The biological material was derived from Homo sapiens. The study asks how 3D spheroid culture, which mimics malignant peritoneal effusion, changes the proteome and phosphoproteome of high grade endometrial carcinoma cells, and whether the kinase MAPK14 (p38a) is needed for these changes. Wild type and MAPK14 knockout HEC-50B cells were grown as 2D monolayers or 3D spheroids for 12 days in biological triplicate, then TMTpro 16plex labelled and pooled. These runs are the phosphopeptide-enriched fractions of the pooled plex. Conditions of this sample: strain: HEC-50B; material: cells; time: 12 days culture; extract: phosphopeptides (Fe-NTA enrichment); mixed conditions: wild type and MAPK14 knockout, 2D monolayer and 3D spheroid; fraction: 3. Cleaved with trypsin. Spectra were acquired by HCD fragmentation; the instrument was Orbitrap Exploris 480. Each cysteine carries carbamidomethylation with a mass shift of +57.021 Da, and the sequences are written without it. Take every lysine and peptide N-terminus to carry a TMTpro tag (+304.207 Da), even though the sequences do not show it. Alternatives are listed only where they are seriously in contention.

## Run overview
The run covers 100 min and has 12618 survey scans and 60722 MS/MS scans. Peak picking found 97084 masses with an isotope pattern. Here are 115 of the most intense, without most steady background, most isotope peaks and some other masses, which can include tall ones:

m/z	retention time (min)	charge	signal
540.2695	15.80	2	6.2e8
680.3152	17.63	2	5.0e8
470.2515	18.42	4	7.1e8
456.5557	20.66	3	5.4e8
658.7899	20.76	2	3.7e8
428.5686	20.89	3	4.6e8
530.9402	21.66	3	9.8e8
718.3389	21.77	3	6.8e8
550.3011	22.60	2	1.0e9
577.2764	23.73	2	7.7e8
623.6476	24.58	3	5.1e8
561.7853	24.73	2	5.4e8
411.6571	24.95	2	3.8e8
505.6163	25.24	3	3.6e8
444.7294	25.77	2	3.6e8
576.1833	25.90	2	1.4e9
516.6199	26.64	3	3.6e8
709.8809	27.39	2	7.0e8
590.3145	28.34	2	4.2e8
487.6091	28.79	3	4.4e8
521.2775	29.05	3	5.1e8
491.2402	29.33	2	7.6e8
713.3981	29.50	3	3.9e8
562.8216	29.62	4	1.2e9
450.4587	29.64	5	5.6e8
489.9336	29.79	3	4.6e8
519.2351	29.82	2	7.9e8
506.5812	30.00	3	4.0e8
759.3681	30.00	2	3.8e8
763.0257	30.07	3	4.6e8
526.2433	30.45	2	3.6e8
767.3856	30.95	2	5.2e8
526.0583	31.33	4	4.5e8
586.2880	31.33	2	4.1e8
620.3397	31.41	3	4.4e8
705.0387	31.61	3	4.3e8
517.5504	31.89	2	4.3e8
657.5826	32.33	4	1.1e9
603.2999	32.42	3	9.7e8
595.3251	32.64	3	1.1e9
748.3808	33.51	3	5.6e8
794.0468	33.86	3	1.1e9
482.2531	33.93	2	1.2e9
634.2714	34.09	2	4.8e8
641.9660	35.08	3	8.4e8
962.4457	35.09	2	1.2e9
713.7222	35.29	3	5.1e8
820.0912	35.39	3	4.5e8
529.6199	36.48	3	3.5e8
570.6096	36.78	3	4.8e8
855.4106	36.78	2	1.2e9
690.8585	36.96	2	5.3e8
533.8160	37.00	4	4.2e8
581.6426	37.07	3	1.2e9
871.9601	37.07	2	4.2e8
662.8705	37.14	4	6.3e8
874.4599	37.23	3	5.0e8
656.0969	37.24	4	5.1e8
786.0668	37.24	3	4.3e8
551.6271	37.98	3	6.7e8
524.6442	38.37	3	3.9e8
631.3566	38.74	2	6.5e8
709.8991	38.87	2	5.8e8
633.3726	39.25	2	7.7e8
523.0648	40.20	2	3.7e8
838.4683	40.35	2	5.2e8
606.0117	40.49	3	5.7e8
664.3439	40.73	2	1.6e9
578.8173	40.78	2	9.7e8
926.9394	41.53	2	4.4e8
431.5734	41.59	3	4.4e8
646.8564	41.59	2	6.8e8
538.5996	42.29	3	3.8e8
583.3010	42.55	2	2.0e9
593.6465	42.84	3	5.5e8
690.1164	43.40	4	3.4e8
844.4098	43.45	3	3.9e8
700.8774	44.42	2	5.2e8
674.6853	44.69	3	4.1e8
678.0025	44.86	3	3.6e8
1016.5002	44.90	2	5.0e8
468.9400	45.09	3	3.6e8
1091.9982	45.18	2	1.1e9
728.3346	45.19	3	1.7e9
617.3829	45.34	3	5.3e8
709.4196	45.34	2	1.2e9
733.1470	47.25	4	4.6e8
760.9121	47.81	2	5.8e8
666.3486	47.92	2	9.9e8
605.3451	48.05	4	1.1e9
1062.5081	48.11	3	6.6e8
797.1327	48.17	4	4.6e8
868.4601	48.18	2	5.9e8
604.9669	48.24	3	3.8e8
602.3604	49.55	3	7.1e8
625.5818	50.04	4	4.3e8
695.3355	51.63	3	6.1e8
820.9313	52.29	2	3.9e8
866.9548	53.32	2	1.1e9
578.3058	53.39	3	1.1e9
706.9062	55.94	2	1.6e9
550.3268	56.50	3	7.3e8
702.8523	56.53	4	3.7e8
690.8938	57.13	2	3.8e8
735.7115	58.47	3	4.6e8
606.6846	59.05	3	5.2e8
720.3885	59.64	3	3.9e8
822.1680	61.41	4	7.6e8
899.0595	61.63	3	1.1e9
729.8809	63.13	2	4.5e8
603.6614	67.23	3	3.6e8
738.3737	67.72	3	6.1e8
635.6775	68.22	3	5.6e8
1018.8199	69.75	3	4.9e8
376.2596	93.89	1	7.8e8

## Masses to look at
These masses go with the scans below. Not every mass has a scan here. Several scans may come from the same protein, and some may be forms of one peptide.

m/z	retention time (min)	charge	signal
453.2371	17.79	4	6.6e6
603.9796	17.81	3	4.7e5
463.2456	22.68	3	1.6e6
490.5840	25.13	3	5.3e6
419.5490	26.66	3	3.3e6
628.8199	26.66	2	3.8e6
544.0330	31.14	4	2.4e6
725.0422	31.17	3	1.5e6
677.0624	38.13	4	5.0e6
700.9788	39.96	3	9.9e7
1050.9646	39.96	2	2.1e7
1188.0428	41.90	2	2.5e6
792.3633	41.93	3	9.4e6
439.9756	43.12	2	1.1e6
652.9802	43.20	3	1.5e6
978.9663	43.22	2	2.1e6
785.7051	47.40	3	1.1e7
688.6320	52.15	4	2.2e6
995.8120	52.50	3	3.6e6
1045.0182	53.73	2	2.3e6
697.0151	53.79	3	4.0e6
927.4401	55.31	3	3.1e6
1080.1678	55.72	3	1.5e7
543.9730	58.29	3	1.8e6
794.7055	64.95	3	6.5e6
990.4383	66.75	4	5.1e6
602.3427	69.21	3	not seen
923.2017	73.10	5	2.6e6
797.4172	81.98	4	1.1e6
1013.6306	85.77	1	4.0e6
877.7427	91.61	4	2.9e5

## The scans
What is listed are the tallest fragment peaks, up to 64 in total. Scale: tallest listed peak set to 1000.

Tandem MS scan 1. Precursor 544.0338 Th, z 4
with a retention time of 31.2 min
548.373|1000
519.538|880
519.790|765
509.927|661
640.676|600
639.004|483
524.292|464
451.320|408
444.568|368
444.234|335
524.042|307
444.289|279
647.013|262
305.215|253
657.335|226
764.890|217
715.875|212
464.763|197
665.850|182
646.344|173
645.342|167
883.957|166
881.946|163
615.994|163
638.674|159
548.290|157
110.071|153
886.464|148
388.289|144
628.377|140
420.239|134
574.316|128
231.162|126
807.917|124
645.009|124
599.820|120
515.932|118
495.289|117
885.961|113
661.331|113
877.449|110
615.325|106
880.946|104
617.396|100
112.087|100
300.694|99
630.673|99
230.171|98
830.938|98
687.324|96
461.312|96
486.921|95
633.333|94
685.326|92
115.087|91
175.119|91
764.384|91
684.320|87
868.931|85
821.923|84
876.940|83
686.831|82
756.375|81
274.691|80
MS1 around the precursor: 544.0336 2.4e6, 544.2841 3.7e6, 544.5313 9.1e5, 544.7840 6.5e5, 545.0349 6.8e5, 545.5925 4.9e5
Fragment ions:
mz,ion
451.320,y1 +K
548.373,y2 +P
274.691,y2^2
461.312,b1 +R
231.162,b1^2
464.763,b6^2
665.850,b9^2 +MRD
444.234,b9^3
486.921,b10^3 +Q
574.316,y7-98^2
715.875,y10-98^2
807.917,y12-98^2
628.377,b3-17
599.820,b8-17^2
657.335,b9-17^2
764.384,b11-98^2
519.538,parent-98^4
112.087,imm(R-17)
305.215,cleaved tag
444.568,b9^3 13C
519.790,parent-98^4 13C
Call: RPSPGEMRDQS[Phospho]PK
ID confidence: 99%

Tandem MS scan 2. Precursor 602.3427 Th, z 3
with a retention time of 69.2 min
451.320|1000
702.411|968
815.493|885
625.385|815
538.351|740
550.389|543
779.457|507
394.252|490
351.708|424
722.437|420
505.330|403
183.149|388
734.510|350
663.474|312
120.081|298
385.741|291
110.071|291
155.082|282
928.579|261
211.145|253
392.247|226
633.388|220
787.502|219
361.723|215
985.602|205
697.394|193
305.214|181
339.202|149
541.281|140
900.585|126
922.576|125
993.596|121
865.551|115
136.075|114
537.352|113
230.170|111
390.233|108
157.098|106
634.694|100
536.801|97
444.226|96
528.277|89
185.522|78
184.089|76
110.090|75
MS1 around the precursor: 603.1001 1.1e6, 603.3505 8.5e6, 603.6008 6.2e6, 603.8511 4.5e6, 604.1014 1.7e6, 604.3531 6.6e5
Fragment ions:
mz,ion
451.320,y1 +K
538.351,y2 +S
625.385,y3 +S
722.437,y4 +P
361.723,y4^2
779.457,y5 +G
390.233,y5^2
392.247,b1 +S
505.330,b2 +L
633.388,b3 +Q
702.411,b4-98
815.493,b5-98
928.579,b6-98
985.602,b7-98
155.082,internal GP
305.214,cleaved tag
Call: SLQS[Phospho]LLGPSSK
ID confidence: 99%

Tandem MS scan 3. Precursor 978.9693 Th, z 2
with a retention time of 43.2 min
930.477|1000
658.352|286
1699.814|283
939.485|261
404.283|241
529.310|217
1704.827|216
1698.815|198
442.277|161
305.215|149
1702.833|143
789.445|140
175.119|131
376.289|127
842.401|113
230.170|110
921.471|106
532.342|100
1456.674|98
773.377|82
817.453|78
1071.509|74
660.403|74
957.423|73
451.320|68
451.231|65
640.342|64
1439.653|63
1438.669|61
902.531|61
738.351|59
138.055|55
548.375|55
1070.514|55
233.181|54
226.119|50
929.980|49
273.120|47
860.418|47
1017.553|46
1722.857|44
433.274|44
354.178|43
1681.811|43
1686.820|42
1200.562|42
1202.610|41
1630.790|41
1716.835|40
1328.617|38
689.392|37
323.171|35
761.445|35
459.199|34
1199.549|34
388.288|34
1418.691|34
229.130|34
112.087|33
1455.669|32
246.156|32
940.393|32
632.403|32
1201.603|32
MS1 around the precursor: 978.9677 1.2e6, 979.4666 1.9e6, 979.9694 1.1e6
Fragment ions:
mz,ion
175.119,y1 +R
246.156,y2 +A
442.277,y4 +PV
529.310,y5 +S
658.352,y6 +E
773.377,y7 +D
404.283,b1 +V
532.342,b2 +Q
660.403,b3 +Q
789.445,b4 +E
902.531,b5 +I
1017.553,b6 +D
229.130,y2-17
640.342,y6-18
842.401,y8-98
957.423,y9-98
1070.514,y10-98
1199.549,y11-98
1455.669,y13-98
1201.603,b8-98
376.289,a1
632.403,a3
761.445,a4
929.980,parent-98^2
112.087,imm(R-17)
305.215,cleaved tag
1200.562,y11-98 13C
1202.610,b8-98 13C
Call: VQQEIDS[Phospho]DESPVAR
ID confidence: 99%

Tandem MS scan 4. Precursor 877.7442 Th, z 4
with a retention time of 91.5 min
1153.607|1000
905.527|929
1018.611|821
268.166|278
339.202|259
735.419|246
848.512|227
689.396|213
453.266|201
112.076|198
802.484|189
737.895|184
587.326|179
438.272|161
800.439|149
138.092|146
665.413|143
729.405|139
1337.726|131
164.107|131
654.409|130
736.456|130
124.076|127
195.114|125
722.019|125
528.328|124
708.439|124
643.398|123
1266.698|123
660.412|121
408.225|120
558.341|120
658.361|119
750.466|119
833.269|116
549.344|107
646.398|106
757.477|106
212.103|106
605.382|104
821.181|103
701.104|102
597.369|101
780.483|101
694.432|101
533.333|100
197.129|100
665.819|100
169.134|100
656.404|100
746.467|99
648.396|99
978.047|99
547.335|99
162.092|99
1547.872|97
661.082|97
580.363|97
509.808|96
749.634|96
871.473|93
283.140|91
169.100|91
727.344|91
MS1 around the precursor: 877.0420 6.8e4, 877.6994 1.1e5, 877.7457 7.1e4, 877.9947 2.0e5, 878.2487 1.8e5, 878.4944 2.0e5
Fragment ions:
mz,ion
587.326,y7
658.361,y8 +A
729.405,y9 +A
800.439,y10 +A
871.473,y11 +A
1153.607,y14 +PNA
1266.698,y15 +I
1337.726,y16 +A
1547.872,y18 +PL
735.419,b4
848.512,b5 +L
905.527,b6 +G
1018.611,b7 +L
978.047,y23-98^2
169.134,internal PV-28
197.129,internal PV
212.103,internal PN
268.166,internal GLP
283.140,internal PNA
339.202,internal PVAA
438.272,internal PVAAV
Call: ETSLLGLPVAAVPGALS[Phospho]PLAIPNAAAAAAAAAAGR
ID confidence: 90%

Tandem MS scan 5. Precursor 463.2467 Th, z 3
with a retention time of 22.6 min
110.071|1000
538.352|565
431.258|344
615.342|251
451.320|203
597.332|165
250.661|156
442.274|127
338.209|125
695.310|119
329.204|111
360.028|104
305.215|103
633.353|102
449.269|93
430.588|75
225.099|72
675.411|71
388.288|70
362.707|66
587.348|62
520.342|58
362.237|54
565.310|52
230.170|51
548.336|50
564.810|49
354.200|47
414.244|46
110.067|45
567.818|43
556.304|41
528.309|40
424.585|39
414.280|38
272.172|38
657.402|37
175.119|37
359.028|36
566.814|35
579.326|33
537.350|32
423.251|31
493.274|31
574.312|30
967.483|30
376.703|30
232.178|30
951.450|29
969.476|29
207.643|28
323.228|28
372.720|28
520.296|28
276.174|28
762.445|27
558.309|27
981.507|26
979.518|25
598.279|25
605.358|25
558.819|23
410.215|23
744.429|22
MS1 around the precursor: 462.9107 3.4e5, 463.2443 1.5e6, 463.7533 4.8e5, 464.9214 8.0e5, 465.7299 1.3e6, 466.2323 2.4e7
Fragment ions:
mz,ion
451.320,y1 +K
538.352,y2 +S
675.411,y3 +H
338.209,y3^2
762.445,y4 +S
362.237,b1 +G
520.342,y2-18
657.402,y3-18
329.204,y3-18^2
744.429,y4-18
372.720,y4-18^2
431.258,b2-98
528.309,b3-98
615.342,b4-98
695.310,b4-18
376.703,b5-98^2
430.588,parent-98^3
225.099,internal SH
110.071,imm(H)
305.215,cleaved tag
Call: GS[Phospho]PSHSK
ID confidence: 80%
Lower-ranked matches: GSPS[Phospho]HSK, probability 20%

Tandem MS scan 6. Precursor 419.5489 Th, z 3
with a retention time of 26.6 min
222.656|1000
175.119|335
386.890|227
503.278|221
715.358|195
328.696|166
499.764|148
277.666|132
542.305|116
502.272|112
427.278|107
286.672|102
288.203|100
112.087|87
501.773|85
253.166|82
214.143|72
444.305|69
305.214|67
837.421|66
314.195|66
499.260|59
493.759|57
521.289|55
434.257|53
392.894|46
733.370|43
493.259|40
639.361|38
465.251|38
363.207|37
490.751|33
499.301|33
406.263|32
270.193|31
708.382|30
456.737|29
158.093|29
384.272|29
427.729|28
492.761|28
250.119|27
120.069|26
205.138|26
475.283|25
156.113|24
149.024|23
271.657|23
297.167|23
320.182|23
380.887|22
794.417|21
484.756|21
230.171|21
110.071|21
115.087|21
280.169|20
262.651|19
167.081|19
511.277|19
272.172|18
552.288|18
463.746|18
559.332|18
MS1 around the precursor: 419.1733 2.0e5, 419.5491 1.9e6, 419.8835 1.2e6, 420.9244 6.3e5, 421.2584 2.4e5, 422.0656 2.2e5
Fragment ions:
mz,ion
175.119,y1 +R
444.305,y3 +LR
222.656,y3^2
559.332,y4 +D
280.169,y4^2
328.696,y5^2 +P
434.257,b1 +E
158.093,y1-17
314.195,y2-17
427.278,y3-17
214.143,y3-17^2
542.305,y4-17
271.657,y4-17^2
639.361,y5-17
320.182,y5-17^2
363.207,y6-98^2
503.278,b2-98
715.358,b4-98
406.263,a1
386.890,parent-98^3
270.193,internal LR
112.087,imm(R-17)
305.214,cleaved tag
Call: ES[Phospho]PDLRR
ID confidence: 99%

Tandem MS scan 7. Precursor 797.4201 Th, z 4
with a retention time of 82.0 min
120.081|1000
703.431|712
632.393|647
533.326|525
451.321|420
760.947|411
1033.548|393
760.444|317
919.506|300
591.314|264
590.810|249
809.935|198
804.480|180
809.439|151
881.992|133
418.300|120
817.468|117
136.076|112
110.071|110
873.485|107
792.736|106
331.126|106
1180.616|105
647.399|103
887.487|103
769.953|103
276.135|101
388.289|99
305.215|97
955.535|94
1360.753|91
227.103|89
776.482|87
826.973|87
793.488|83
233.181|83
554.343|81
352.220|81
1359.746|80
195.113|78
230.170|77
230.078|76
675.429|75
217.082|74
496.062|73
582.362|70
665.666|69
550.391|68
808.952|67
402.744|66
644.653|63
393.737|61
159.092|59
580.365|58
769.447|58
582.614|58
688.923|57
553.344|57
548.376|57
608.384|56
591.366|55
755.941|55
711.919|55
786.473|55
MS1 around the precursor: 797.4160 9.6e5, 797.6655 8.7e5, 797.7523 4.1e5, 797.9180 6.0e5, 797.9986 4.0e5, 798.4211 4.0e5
Fragment ions:
mz,ion
451.321,y1 +K
550.391,y2 +V
809.439,y10^2
418.300,b1 +L
533.326,b2 +D
632.393,b3 +V
703.431,b4 +A
804.480,b5 +T
919.506,b6 +D
1033.548,b7 +N
1180.616,b8 +F
647.399,y8-98^2
711.919,y9-98^2
760.444,y10-98^2
817.468,y11-98^2
786.473,b5-18
776.482,a5
217.082,internal TD
227.103,internal PE
230.078,internal DN
276.135,internal FQ
331.126,internal TDN
120.081,imm(F)
136.076,imm(Y)
305.215,cleaved tag
760.947,y10-98^2 13C
809.935,y10^2 13C
Call: LDVATDNFFQNPELYIRES[Phospho]VK
ID confidence: 90%

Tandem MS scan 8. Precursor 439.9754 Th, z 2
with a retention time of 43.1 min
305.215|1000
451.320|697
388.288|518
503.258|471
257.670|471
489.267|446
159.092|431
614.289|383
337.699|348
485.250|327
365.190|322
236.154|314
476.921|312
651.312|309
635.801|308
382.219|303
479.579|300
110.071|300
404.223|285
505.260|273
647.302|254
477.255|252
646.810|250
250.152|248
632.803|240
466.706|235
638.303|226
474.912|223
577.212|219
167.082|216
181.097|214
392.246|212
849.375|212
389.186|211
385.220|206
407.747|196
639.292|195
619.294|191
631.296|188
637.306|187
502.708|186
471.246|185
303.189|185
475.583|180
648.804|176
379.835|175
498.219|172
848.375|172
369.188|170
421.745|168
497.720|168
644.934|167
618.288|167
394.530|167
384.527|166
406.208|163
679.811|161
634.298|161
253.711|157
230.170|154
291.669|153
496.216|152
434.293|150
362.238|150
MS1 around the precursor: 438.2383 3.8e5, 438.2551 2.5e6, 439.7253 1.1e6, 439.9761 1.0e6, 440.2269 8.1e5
Fragment ions: no ion series assigned
Call: no confident match

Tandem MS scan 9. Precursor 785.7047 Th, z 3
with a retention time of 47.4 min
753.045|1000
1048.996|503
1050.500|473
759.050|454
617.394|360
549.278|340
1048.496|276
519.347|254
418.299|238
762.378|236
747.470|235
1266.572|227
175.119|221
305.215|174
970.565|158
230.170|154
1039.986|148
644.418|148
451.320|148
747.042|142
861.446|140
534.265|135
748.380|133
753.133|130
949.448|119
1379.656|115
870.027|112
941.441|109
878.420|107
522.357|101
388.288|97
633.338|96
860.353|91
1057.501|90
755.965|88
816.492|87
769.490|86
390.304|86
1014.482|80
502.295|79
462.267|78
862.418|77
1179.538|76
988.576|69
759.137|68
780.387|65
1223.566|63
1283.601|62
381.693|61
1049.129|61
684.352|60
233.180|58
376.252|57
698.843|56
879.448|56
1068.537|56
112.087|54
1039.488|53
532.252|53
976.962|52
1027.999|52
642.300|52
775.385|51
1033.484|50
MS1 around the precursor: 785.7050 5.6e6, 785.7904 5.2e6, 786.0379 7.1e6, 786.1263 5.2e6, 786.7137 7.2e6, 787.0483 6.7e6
Fragment ions:
mz,ion
175.119,y1 +R
549.278,y5
879.448,y8 +SSR
534.265,y10^2 +TS
1283.601,y12 +SE
642.300,y12^2
698.843,y13^2 +L
748.380,y14^2 +V
878.420,y16^2 +ME
376.252,b1 +A
860.353,b5
532.252,y5-17
775.385,y7-17
862.418,y8-17
949.448,y9-17
1050.500,y10-17
1179.538,y11-17
1266.572,y12-17
1379.656,y13-17
941.441,y18-98^2
502.295,b3-98
633.338,b4-98
762.378,b5-98
861.446,b6-98
753.045,parent-98^3
112.087,imm(R-17)
305.215,cleaved tag
Call: AGS[Phospho]MEVLSETSSSRPGGYR
ID confidence: 99%

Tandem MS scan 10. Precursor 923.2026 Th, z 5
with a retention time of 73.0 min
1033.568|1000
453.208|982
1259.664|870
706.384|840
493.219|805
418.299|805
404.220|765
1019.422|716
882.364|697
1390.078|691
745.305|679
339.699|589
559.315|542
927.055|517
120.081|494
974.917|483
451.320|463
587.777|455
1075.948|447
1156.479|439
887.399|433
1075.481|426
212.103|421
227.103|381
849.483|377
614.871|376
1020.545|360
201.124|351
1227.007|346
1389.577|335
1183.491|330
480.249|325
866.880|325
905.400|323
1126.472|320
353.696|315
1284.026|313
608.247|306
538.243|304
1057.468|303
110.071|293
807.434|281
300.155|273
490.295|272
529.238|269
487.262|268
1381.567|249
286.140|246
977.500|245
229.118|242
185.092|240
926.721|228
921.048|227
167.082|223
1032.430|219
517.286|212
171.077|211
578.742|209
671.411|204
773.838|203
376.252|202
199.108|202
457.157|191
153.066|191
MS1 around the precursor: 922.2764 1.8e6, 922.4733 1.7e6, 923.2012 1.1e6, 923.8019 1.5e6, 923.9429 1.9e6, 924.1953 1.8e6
Fragment ions:
mz,ion
493.219,y4
608.247,y5 +D
745.305,y6 +H
882.364,y7 +H
1019.422,y8 +H
1156.479,y9 +H
578.742,y9^2
773.838,y12^2 +NYL
866.880,y13^2 +W
974.917,y15^2 +SE
1032.430,y16^2 +D
1075.948,y17^2 +S
1126.472,y18^2 +T
1183.491,y19^2 +N
1227.007,y20^2 +S
1284.026,y21^2 +N
1389.577,y23^2 +PN
926.721,y23^3
376.252,b1 +A
490.295,b2 +N
559.315,b3-98
706.384,b4-98
807.434,b5-98
887.399,b5-18
1075.481,b7-18
201.124,internal TV
212.103,internal PN
229.118,internal DL
286.140,internal VAD
300.155,internal ADL
110.071,imm(H)
120.081,imm(F)
927.055,y23^3 13C
1390.078,y23^2 13C
Call: ANS[Phospho]FTSTVADLLDDPNNSNTSDSEWNYLHHHHDASCR
ID confidence: 99%

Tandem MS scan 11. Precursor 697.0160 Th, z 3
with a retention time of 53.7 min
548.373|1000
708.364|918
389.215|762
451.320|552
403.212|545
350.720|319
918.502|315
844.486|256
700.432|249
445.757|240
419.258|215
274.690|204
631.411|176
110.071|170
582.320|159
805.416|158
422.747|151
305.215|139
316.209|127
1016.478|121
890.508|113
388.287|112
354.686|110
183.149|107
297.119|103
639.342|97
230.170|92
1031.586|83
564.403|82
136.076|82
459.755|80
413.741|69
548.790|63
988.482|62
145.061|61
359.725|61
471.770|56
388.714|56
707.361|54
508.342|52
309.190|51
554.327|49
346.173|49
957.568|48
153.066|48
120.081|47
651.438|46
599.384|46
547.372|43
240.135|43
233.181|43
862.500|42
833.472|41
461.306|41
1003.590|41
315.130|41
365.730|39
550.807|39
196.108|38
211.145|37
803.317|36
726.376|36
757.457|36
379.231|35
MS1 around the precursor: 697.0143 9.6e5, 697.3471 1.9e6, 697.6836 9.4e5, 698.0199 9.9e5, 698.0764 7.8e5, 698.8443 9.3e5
Fragment ions:
mz,ion
451.320,y1 +K
548.373,y2 +P
274.690,y2^2
419.258,b1 +N
582.320,b2 +Y
639.342,b3 +G
1016.478,b6 +S[Phospho]PL
631.411,y3-98
316.209,y3-98^2
359.725,y4-98^2
862.500,y6-98
708.364,b4-98
805.416,b5-98
918.502,b6-98
1031.586,b7-98
554.327,a2
988.482,a6
145.061,internal SG
183.149,internal PL-28
211.145,internal PL
136.076,imm(Y)
305.215,cleaved tag
Call: NYGS[Phospho]PLISGST[Phospho]PK
ID confidence: 98%

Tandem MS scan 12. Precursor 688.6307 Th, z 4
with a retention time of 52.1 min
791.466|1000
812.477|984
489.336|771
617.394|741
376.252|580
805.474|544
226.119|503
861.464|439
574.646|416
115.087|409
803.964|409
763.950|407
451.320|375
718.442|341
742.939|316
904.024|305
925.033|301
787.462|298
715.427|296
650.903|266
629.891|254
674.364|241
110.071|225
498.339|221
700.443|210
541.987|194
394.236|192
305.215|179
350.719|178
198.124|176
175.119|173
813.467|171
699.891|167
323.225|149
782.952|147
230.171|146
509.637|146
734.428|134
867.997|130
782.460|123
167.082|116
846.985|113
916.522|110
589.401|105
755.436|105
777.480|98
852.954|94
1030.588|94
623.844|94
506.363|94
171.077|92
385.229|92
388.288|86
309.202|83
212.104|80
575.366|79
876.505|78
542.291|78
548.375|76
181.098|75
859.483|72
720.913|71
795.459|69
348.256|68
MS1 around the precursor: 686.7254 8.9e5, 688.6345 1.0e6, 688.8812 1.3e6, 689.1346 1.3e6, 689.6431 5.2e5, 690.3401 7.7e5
Fragment ions:
mz,ion
175.119,y1 +R
498.339,y4 +PLI
699.891,y12^2
542.291,y14^3 +PE
861.464,y15^2 +P
574.646,y15^3
376.252,b1 +A
489.336,b2 +L
617.394,b3 +Q
718.442,b4 +T
805.474,b5 +S
1030.588,b7 +PQ
650.903,y12-98^2
715.427,y13-98^2
763.950,y14-98^2
812.477,y15-98^2
852.954,y15-17^2
876.505,y16-98^2
925.033,y17-98^2
787.462,b5-18
348.256,a1
589.401,a3
777.480,a5
198.124,internal PQ-28
212.104,internal GPG
226.119,internal PQ
305.215,cleaved tag
Call: ALQTSPQPPEGPGLPRRS[Phospho]PLIR
ID confidence: 99%

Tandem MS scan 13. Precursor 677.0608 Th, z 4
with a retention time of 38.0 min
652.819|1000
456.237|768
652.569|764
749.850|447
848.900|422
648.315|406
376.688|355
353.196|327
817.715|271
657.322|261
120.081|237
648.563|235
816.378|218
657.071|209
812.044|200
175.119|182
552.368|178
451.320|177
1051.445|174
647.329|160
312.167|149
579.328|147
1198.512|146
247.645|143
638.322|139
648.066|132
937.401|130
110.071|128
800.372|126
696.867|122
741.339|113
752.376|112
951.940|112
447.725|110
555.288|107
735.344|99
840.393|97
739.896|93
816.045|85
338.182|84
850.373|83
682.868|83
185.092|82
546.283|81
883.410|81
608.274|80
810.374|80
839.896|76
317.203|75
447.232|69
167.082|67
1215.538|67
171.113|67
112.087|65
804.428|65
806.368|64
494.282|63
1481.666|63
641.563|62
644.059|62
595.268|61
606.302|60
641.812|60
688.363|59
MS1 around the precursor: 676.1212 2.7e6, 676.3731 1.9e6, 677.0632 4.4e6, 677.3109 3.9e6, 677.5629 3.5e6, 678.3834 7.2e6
Fragment ions:
mz,ion
175.119,y1 +R
338.182,y2 +Y
494.282,y3 +R
247.645,y3^2
312.167,y4^2 +E
752.376,y5 +E
376.688,y5^2
1215.538,y9
608.274,y9^2
749.850,y12^2 +PSV
800.372,y13^2 +T
848.900,y14^2 +P
353.196,b3^2 +ERD
606.302,y4-17
735.344,y5-17
850.373,y6-17
937.401,y7-17
1051.445,y8-17
1198.512,y9-17
1481.666,y12-17
741.339,y12-17^2
839.896,y14-18^2
840.393,y14-17^2
883.410,y15-98^2
951.940,y16-98^2
688.363,b3-17
456.237,b5-98^2
555.288,b7-98^2
595.268,b7-18^2
647.329,b9-98^2
696.867,b10-98^2
810.374,b11-18^2
652.569,parent-98^4
167.082,internal PS-18
185.092,internal PS
110.071,imm(H)
112.087,imm(R-17)
120.081,imm(F)
652.819,parent-98^4 13C
Call: ERDHS[Phospho]PTPSVFNSDEERYR
ID confidence: 98%

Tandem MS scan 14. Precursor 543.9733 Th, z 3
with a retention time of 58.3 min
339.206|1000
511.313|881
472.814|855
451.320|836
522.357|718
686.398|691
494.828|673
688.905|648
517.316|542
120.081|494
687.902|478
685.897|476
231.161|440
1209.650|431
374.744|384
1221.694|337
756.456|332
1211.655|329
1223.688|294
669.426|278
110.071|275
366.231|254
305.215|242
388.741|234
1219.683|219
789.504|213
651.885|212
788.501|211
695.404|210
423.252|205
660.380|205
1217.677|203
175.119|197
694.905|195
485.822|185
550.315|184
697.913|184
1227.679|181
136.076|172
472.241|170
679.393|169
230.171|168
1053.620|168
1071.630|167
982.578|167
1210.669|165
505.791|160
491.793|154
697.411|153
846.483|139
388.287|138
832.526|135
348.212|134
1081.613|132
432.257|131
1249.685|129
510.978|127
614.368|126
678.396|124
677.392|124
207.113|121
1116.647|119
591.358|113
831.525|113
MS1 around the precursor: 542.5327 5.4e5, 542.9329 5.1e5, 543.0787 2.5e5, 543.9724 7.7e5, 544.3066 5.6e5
Fragment ions:
mz,ion
451.320,y1 +K
522.357,y2 +A
669.426,y3 +F
756.456,y4 +S
231.161,b1^2 +R
591.358,b2-17
339.206,b3-98^2
388.741,b4-98^2
432.257,b5-98^2
472.241,b5-18^2
505.791,b6-98^2
1081.613,b7-98
511.313,parent-98^3
120.081,imm(F)
305.215,cleaved tag
Call: RFS[Phospho]VSFAK
ID confidence: 98%

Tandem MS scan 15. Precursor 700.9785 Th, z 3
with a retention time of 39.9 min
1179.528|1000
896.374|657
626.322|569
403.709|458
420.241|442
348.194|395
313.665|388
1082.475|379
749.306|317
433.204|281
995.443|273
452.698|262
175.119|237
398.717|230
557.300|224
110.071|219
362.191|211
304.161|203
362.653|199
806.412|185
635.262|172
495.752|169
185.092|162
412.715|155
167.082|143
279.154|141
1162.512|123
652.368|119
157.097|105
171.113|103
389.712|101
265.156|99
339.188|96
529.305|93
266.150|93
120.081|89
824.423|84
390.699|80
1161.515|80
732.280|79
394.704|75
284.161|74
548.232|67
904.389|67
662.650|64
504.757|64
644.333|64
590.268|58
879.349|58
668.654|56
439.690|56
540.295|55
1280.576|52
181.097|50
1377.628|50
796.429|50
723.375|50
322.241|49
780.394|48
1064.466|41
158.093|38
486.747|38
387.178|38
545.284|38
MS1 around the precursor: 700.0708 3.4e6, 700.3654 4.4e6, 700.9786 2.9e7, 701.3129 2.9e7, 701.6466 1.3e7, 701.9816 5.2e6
Fragment ions:
mz,ion
175.119,y1 +R
304.161,y2 +E
433.204,y3 +E
548.232,y4 +D
635.262,y5 +S
749.306,y6 +N
896.374,y7 +F
995.443,y8 +V
1082.475,y9 +S
1179.528,y10 +P
590.268,y10^2
1280.576,y11 +T
1377.628,y12 +P
420.241,b1 +D
557.300,b2 +H
279.154,b2^2
362.653,b3^2 +S[Phospho]
158.093,y1-17
732.280,y6-17
879.349,y7-17
439.690,y7-18^2
1064.466,y9-18
1161.515,y10-18
626.322,b3-98
313.665,b3-98^2
723.375,b4-98
362.191,b4-98^2
824.423,b5-98
904.389,b5-18
412.715,b5-98^2
452.698,b5-18^2
504.757,b7-98^2
529.305,a2
157.097,internal PS-28
167.082,internal PS-18
185.092,internal PS
266.150,internal PSV-18
284.161,internal PSV
110.071,imm(H)
120.081,imm(F)
Call: DHS[Phospho]PTPSVFNSDEER
ID confidence: 99%

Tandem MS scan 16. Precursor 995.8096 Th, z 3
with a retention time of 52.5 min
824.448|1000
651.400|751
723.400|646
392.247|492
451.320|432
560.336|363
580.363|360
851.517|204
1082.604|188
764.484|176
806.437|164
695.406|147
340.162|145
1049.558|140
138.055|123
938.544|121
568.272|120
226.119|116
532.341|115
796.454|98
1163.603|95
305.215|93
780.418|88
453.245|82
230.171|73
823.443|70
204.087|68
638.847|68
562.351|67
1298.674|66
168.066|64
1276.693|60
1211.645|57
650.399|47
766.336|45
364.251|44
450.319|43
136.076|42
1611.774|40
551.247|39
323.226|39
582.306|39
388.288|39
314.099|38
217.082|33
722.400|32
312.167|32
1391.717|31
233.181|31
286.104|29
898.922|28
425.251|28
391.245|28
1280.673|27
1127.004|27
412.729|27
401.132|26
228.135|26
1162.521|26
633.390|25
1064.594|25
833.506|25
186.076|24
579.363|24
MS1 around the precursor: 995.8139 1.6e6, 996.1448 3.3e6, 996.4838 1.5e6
Fragment ions:
mz,ion
451.320,y1 +K
580.363,y2 +E
651.400,y3 +A
764.484,y4 +I
851.517,y5 +S
938.544,y6 +S
1082.604,y8 +SG
1211.645,y9 +E
1298.674,y10 +S
392.247,b1 +S
560.336,b3 +PA
723.400,b4 +Y
824.448,b5 +T
1049.558,b7 +PQ
1163.603,b8 +N
1276.693,b9 +L
1391.717,b10 +D
562.351,y2-18
633.390,y3-18
833.506,y5-18
1064.594,y8-18
1280.673,y10-18
1611.774,y13-98
806.437,b5-18
364.251,a1
532.341,a3
695.406,a4
796.454,a5
217.082,internal ES
226.119,internal PQ
228.135,internal NL
340.162,internal PQN
453.245,internal PQNL
568.272,internal PQNLD
136.076,imm(Y)
305.215,cleaved tag
Call: SPAYTPQNLDS[Phospho]ESESGSSIAEK
ID confidence: 90%
Lower-ranked matches: SPAYTPQNLDSES[Phospho]ESGSSIAEK, probability 5%

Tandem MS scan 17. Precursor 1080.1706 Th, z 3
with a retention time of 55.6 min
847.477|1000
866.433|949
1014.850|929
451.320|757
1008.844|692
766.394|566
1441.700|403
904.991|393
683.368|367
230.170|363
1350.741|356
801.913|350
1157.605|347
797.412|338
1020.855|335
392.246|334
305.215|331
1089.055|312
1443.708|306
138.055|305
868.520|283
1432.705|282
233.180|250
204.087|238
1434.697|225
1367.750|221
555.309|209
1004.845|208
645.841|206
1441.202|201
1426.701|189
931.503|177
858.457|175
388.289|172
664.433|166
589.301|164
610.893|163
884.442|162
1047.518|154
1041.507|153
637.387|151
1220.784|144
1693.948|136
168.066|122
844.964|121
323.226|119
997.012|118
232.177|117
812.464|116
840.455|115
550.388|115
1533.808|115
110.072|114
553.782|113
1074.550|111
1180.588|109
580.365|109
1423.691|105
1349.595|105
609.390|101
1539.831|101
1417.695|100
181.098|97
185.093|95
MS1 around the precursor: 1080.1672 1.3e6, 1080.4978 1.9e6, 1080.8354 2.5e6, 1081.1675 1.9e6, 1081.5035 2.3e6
Fragment ions:
mz,ion
451.320,y1 +K
580.365,y2 +E
931.503,y5 +YST
1157.605,y7 +PE
1367.750,y9 +PL
1693.948,y12 +GIR
847.477,y12^2
904.991,y13^2 +D
392.246,b1 +S
555.309,b2 +Y
683.368,b3 +Q
797.412,b4 +N
997.012,y15-98^2
1089.055,y17-98^2
866.433,b5-98
1047.518,parent-98^3
305.215,cleaved tag
Call: SYQNS[Phospho]PSS[Phospho]DDGIRPLPEYSTEK
ID confidence: 55%
Lower-ranked matches: SYQNSPS[Phospho]S[Phospho]DDGIRPLPEYSTEK, probability 30%; SYQNS[Phospho]PS[Phospho]SDDGIRPLPEYSTEK, probability 15%

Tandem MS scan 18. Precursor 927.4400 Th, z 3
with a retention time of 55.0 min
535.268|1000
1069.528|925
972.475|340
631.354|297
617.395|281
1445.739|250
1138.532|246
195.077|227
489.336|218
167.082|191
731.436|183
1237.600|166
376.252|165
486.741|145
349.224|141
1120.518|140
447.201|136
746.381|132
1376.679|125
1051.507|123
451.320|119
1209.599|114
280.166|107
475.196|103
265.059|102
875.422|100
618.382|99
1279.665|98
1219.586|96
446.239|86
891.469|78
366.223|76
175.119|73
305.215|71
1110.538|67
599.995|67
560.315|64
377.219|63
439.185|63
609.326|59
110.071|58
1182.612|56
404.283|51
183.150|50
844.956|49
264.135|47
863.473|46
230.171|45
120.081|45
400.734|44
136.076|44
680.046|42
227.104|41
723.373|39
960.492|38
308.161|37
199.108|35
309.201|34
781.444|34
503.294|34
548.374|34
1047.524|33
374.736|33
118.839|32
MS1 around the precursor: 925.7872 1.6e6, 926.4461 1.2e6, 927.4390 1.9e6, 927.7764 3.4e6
Fragment ions:
mz,ion
175.119,y1 +R
503.294,y5
560.315,y6 +G
631.354,y7 +A
746.381,y8 +D
875.422,y9 +E
972.475,y10 +P
486.741,y10^2
1069.528,y11 +P
535.268,y11^2
1182.612,y12 +L
1279.665,y13 +P
376.252,b1 +A
489.336,b2 +L
617.395,b3 +Q
731.436,b4 +N
891.469,b5 +C
1051.507,b6 +C
1138.532,b7 +S
1237.600,b8 +V
1445.739,y15-98
723.373,y15-98^2
1120.518,b7-18
1219.586,b8-18
863.473,a5
1110.538,a7
1209.599,a8
199.108,internal PE-28
227.104,internal PE
265.059,internal PS[Phospho]
439.185,internal PPED
475.196,internal PS[Phospho]PL
305.215,cleaved tag
Call: ALQNCCSVPS[Phospho]PLPPEDAGTGGLR
ID confidence: 99%

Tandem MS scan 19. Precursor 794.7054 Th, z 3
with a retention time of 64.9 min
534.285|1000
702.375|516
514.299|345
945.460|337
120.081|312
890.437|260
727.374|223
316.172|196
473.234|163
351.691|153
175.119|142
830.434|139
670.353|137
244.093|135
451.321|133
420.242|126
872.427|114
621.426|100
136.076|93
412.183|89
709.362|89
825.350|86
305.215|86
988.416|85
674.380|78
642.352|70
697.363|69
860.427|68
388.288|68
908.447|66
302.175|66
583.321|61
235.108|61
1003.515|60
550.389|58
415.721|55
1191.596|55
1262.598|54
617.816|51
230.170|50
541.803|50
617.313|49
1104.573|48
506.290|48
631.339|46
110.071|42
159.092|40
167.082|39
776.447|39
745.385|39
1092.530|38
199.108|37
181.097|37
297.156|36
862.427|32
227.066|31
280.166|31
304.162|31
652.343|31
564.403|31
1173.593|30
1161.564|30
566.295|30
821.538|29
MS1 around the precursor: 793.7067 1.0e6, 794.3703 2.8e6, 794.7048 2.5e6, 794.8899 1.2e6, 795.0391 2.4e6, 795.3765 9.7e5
Fragment ions:
mz,ion
175.119,y1 +R
304.162,y2 +E
514.299,y4 +PL
825.350,y7 +GSS[Phospho]
988.416,y8 +Y
420.242,b1 +D
534.285,b2 +N
631.339,b3 +P
702.375,b4 +A
830.434,b5 +Q
945.460,b6 +D
1092.530,b7 +F
583.321,y5-98
670.353,y6-98
727.374,y7-98
890.437,y8-98
1003.515,y9-98
1104.573,y10-98
1191.596,y11-98
1262.598,b9-18
506.290,a2
674.380,a4
235.108,internal FS
244.093,internal QD
297.156,internal PAQ
412.183,internal PAQD
120.081,imm(F)
136.076,imm(Y)
305.215,cleaved tag
Call: DNPAQDFSTLYGSS[Phospho]PLER as its M+1 isotope
ID confidence: 98%

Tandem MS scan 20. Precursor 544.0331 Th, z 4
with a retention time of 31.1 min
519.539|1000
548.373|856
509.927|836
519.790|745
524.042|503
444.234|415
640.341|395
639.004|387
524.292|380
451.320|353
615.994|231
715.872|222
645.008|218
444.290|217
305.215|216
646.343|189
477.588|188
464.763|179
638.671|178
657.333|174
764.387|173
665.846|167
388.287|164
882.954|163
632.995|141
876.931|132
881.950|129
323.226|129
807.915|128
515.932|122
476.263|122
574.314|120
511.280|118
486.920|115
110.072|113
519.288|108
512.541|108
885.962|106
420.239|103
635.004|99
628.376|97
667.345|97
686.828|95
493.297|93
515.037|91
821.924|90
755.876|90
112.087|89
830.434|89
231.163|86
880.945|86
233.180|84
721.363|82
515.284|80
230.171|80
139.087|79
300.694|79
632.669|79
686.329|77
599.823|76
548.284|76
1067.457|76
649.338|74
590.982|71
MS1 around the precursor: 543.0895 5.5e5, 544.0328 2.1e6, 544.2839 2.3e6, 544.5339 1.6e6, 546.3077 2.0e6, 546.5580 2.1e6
Same precursor as scan 1 and at about the same time. Shared peaks include that scan's b1^2, b6^2, b9^2, b9^3, b10^3, y1 and y2.
Fragment ions:
mz,ion
451.320,y1 +K
548.373,y2 +P
231.163,b1^2 +R
464.763,b6^2
665.846,b9^2 +MRD
444.234,b9^3
486.920,b10^3 +Q
574.314,y7-98^2
667.345,y9-98^2
715.872,y10-98^2
807.915,y12-98^2
628.376,b3-17
599.823,b8-17^2
657.333,b9-17^2
721.363,b10-17^2
764.387,b11-98^2
519.539,parent-98^4
112.087,imm(R-17)
305.215,cleaved tag
519.790,parent-98^4 13C
Call: RPSPGEMRDQS[Phospho]PK
ID confidence: 99%

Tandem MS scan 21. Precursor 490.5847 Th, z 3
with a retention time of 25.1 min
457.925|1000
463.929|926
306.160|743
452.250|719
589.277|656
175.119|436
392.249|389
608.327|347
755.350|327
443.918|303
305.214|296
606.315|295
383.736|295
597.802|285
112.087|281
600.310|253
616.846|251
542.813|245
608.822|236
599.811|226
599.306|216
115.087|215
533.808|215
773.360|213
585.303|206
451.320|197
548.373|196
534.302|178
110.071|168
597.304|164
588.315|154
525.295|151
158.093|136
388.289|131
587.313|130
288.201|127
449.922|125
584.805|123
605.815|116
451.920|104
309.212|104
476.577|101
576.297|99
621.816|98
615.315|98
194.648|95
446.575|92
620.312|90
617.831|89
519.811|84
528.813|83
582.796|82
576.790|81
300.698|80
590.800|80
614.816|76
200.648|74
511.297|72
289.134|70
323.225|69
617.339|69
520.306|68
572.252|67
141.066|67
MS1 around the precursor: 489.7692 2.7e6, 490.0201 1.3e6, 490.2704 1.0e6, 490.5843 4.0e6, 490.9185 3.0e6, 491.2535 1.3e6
Fragment ions:
mz,ion
175.119,y1 +R
306.160,y2 +M
589.277,y5 +PGE
309.212,b2^2 +RR
582.796,b7^2
158.093,y1-17
289.134,y2-17
572.252,y5-17
755.350,y7-98
300.698,b2-17^2
392.249,b4-98^2
533.808,b7-98^2
457.925,parent-98^3
112.087,imm(R-17)
305.214,cleaved tag
Call: RRPS[Phospho]PGEMR
ID confidence: 99%

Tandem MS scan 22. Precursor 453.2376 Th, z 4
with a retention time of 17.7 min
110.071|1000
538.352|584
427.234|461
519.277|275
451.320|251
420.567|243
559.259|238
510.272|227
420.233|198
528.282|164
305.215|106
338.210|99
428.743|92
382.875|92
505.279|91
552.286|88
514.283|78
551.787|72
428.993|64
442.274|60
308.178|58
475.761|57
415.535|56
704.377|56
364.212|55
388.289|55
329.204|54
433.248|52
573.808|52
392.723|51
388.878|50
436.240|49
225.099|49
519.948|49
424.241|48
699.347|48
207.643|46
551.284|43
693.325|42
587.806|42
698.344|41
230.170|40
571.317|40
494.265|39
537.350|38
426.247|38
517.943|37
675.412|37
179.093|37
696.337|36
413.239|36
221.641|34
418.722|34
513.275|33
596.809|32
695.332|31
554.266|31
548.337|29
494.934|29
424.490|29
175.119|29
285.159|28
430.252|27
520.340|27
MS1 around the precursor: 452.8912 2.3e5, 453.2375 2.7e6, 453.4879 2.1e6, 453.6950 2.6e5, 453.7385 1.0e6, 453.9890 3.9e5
Fragment ions:
mz,ion
451.320,y1 +K
538.352,y2 +S
675.412,y3 +H
338.210,y3^2
430.252,y5^2 +PS
442.274,b1 +H
221.641,b1^2
571.317,b2 +E
364.212,b3^2 +R
392.723,b4^2 +G
520.340,y2-18
329.204,y3-18^2
427.234,b5-98^2
475.761,b6-98^2
519.277,b7-98^2
559.259,b7-18^2
587.806,b8-98^2
428.743,parent-98^4
225.099,internal SH
110.071,imm(H)
305.215,cleaved tag
428.993,parent-98^4 13C
Call: HERGS[Phospho]PSHSK
ID confidence: 98%

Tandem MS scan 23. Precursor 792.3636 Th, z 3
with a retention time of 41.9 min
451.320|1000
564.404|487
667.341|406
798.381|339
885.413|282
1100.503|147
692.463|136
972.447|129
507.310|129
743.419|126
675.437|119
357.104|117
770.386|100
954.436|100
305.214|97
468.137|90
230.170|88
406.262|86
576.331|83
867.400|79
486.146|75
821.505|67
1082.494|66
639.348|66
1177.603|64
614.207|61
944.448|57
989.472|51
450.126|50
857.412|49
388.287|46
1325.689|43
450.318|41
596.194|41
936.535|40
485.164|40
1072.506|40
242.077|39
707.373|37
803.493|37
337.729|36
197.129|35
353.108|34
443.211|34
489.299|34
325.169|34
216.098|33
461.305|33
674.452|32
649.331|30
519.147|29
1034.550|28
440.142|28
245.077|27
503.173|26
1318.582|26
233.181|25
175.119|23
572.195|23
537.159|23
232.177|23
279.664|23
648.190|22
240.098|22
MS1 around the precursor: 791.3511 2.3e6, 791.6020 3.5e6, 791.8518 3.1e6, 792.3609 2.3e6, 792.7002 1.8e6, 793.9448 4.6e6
Fragment ions:
mz,ion
451.320,y1 +K
564.404,y2 +I
692.463,y3 +Q
821.505,y4 +E
936.535,y5 +D
406.262,b1 +T
507.310,b2 +T
667.341,b3 +C
798.381,b4 +M
885.413,b5 +S
972.447,b6 +S
1100.503,b7 +Q
674.452,y3-18
675.437,y3-17
803.493,y4-18
1177.603,y8-98
489.299,b2-18
649.331,b3-18
867.400,b5-18
954.436,b6-18
1082.494,b7-18
639.348,a3
770.386,a4
944.448,a6
1072.506,a7
216.098,internal SQ
245.077,internal DE
305.214,cleaved tag
Call: TTCMSSQGS[Phospho]DDEQIK
ID confidence: 99%

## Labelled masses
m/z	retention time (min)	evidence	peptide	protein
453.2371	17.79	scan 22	HERGS[Phospho]PSHSK	MED1
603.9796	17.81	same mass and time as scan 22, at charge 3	HERGS[Phospho]PSHSK	MED1
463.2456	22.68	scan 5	GS[Phospho]PSHSK (site uncertain)	MED1
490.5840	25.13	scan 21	RRPS[Phospho]PGEMR	PPP1R18
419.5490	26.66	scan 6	ES[Phospho]PDLRR	FIP1L1
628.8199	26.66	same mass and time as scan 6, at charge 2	ES[Phospho]PDLRR	FIP1L1
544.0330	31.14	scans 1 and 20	RPSPGEMRDQS[Phospho]PK	PPP1R18
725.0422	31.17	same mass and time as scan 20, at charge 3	RPSPGEMRDQS[Phospho]PK	PPP1R18
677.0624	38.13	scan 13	ERDHS[Phospho]PTPSVFNSDEERYR	FIP1L1
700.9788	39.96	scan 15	DHS[Phospho]PTPSVFNSDEER	FIP1L1
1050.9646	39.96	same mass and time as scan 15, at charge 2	DHS[Phospho]PTPSVFNSDEER	FIP1L1
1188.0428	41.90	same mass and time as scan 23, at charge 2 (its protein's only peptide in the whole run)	TTCMSSQGS[Phospho]DDEQIK	SEPTIN10 (rests on one peptide)
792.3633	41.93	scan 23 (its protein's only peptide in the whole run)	TTCMSSQGS[Phospho]DDEQIK	SEPTIN10 (rests on one peptide)
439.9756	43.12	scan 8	no label	-
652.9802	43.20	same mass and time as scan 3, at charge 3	VQQEIDS[Phospho]DESPVAR	NHS
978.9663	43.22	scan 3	VQQEIDS[Phospho]DESPVAR	NHS
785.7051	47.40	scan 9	AGS[Phospho]MEVLSETSSSRPGGYR	PPIP5K1
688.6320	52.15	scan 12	ALQTSPQPPEGPGLPRRS[Phospho]PLIR	PPIP5K1
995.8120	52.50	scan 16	SPAYTPQNLDS[Phospho]ESESGSSIAEK (site uncertain)	MED1
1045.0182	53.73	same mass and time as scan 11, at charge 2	NYGS[Phospho]PLISGST[Phospho]PK	MED1
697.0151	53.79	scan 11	NYGS[Phospho]PLISGST[Phospho]PK	MED1
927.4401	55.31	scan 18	ALQNCCSVPS[Phospho]PLPPEDAGTGGLR	PPP1R18
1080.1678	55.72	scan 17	SYQNS[Phospho]PSS[Phospho]DDGIRPLPEYSTEK (site uncertain)	MED1
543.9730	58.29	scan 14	RFS[Phospho]VSFAK	PPIP5K1
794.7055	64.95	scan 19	DNPAQDFSTLYGSS[Phospho]PLER as its M+1 isotope	MED1
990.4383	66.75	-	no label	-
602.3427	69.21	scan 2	SLQS[Phospho]LLGPSSK	CORO7
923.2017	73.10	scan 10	ANS[Phospho]FTSTVADLLDDPNNSNTSDSEWNYLHHHHDASCR	NHS
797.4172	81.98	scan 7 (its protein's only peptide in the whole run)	LDVATDNFFQNPELYIRES[Phospho]VK	DCUN1D1 (rests on one peptide)
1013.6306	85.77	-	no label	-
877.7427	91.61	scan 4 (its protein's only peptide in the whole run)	ETSLLGLPVAAVPGALS[Phospho]PLAIPNAAAAAAAAAAGR	PTBP2 (rests on one peptide)

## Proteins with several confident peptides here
- Scans 1, 18, 20 and 21: 3 peptides of Phostensin (PPP1R18, Q6NYC8). These scans cover residues 122-135 and 392-414 of its 613 residues.
- Scans 3 and 10: 2 peptides of Actin remodeling regulator NHS (NHS, Q6T4R5). These scans cover residues 409-422 and 699-735 of its 1651 residues.
- Scans 5, 11, 16, 17, 19 and 22: 6 peptides of Mediator of RNA polymerase II transcription subunit 1 (MED1, Q15648). These scans cover residues 651-668 and 1430-1496 of its 1581 residues.
- Scans 6, 13 and 15: 3 peptides of Pre-mRNA 3'-end-processing factor FIP1 (FIP1L1, Q6UN15). These scans cover residues 303-309 and 488-506 of its 594 residues.
- Scans 9, 12 and 14: 3 peptides of Inositol hexakisphosphate and diphosphoinositol-pentakisphosphate kinase 1 (PPIP5K1, Q6PFW1). These scans cover residues 960-981, 985-1003 and 1071-1078 of its 1433 residues.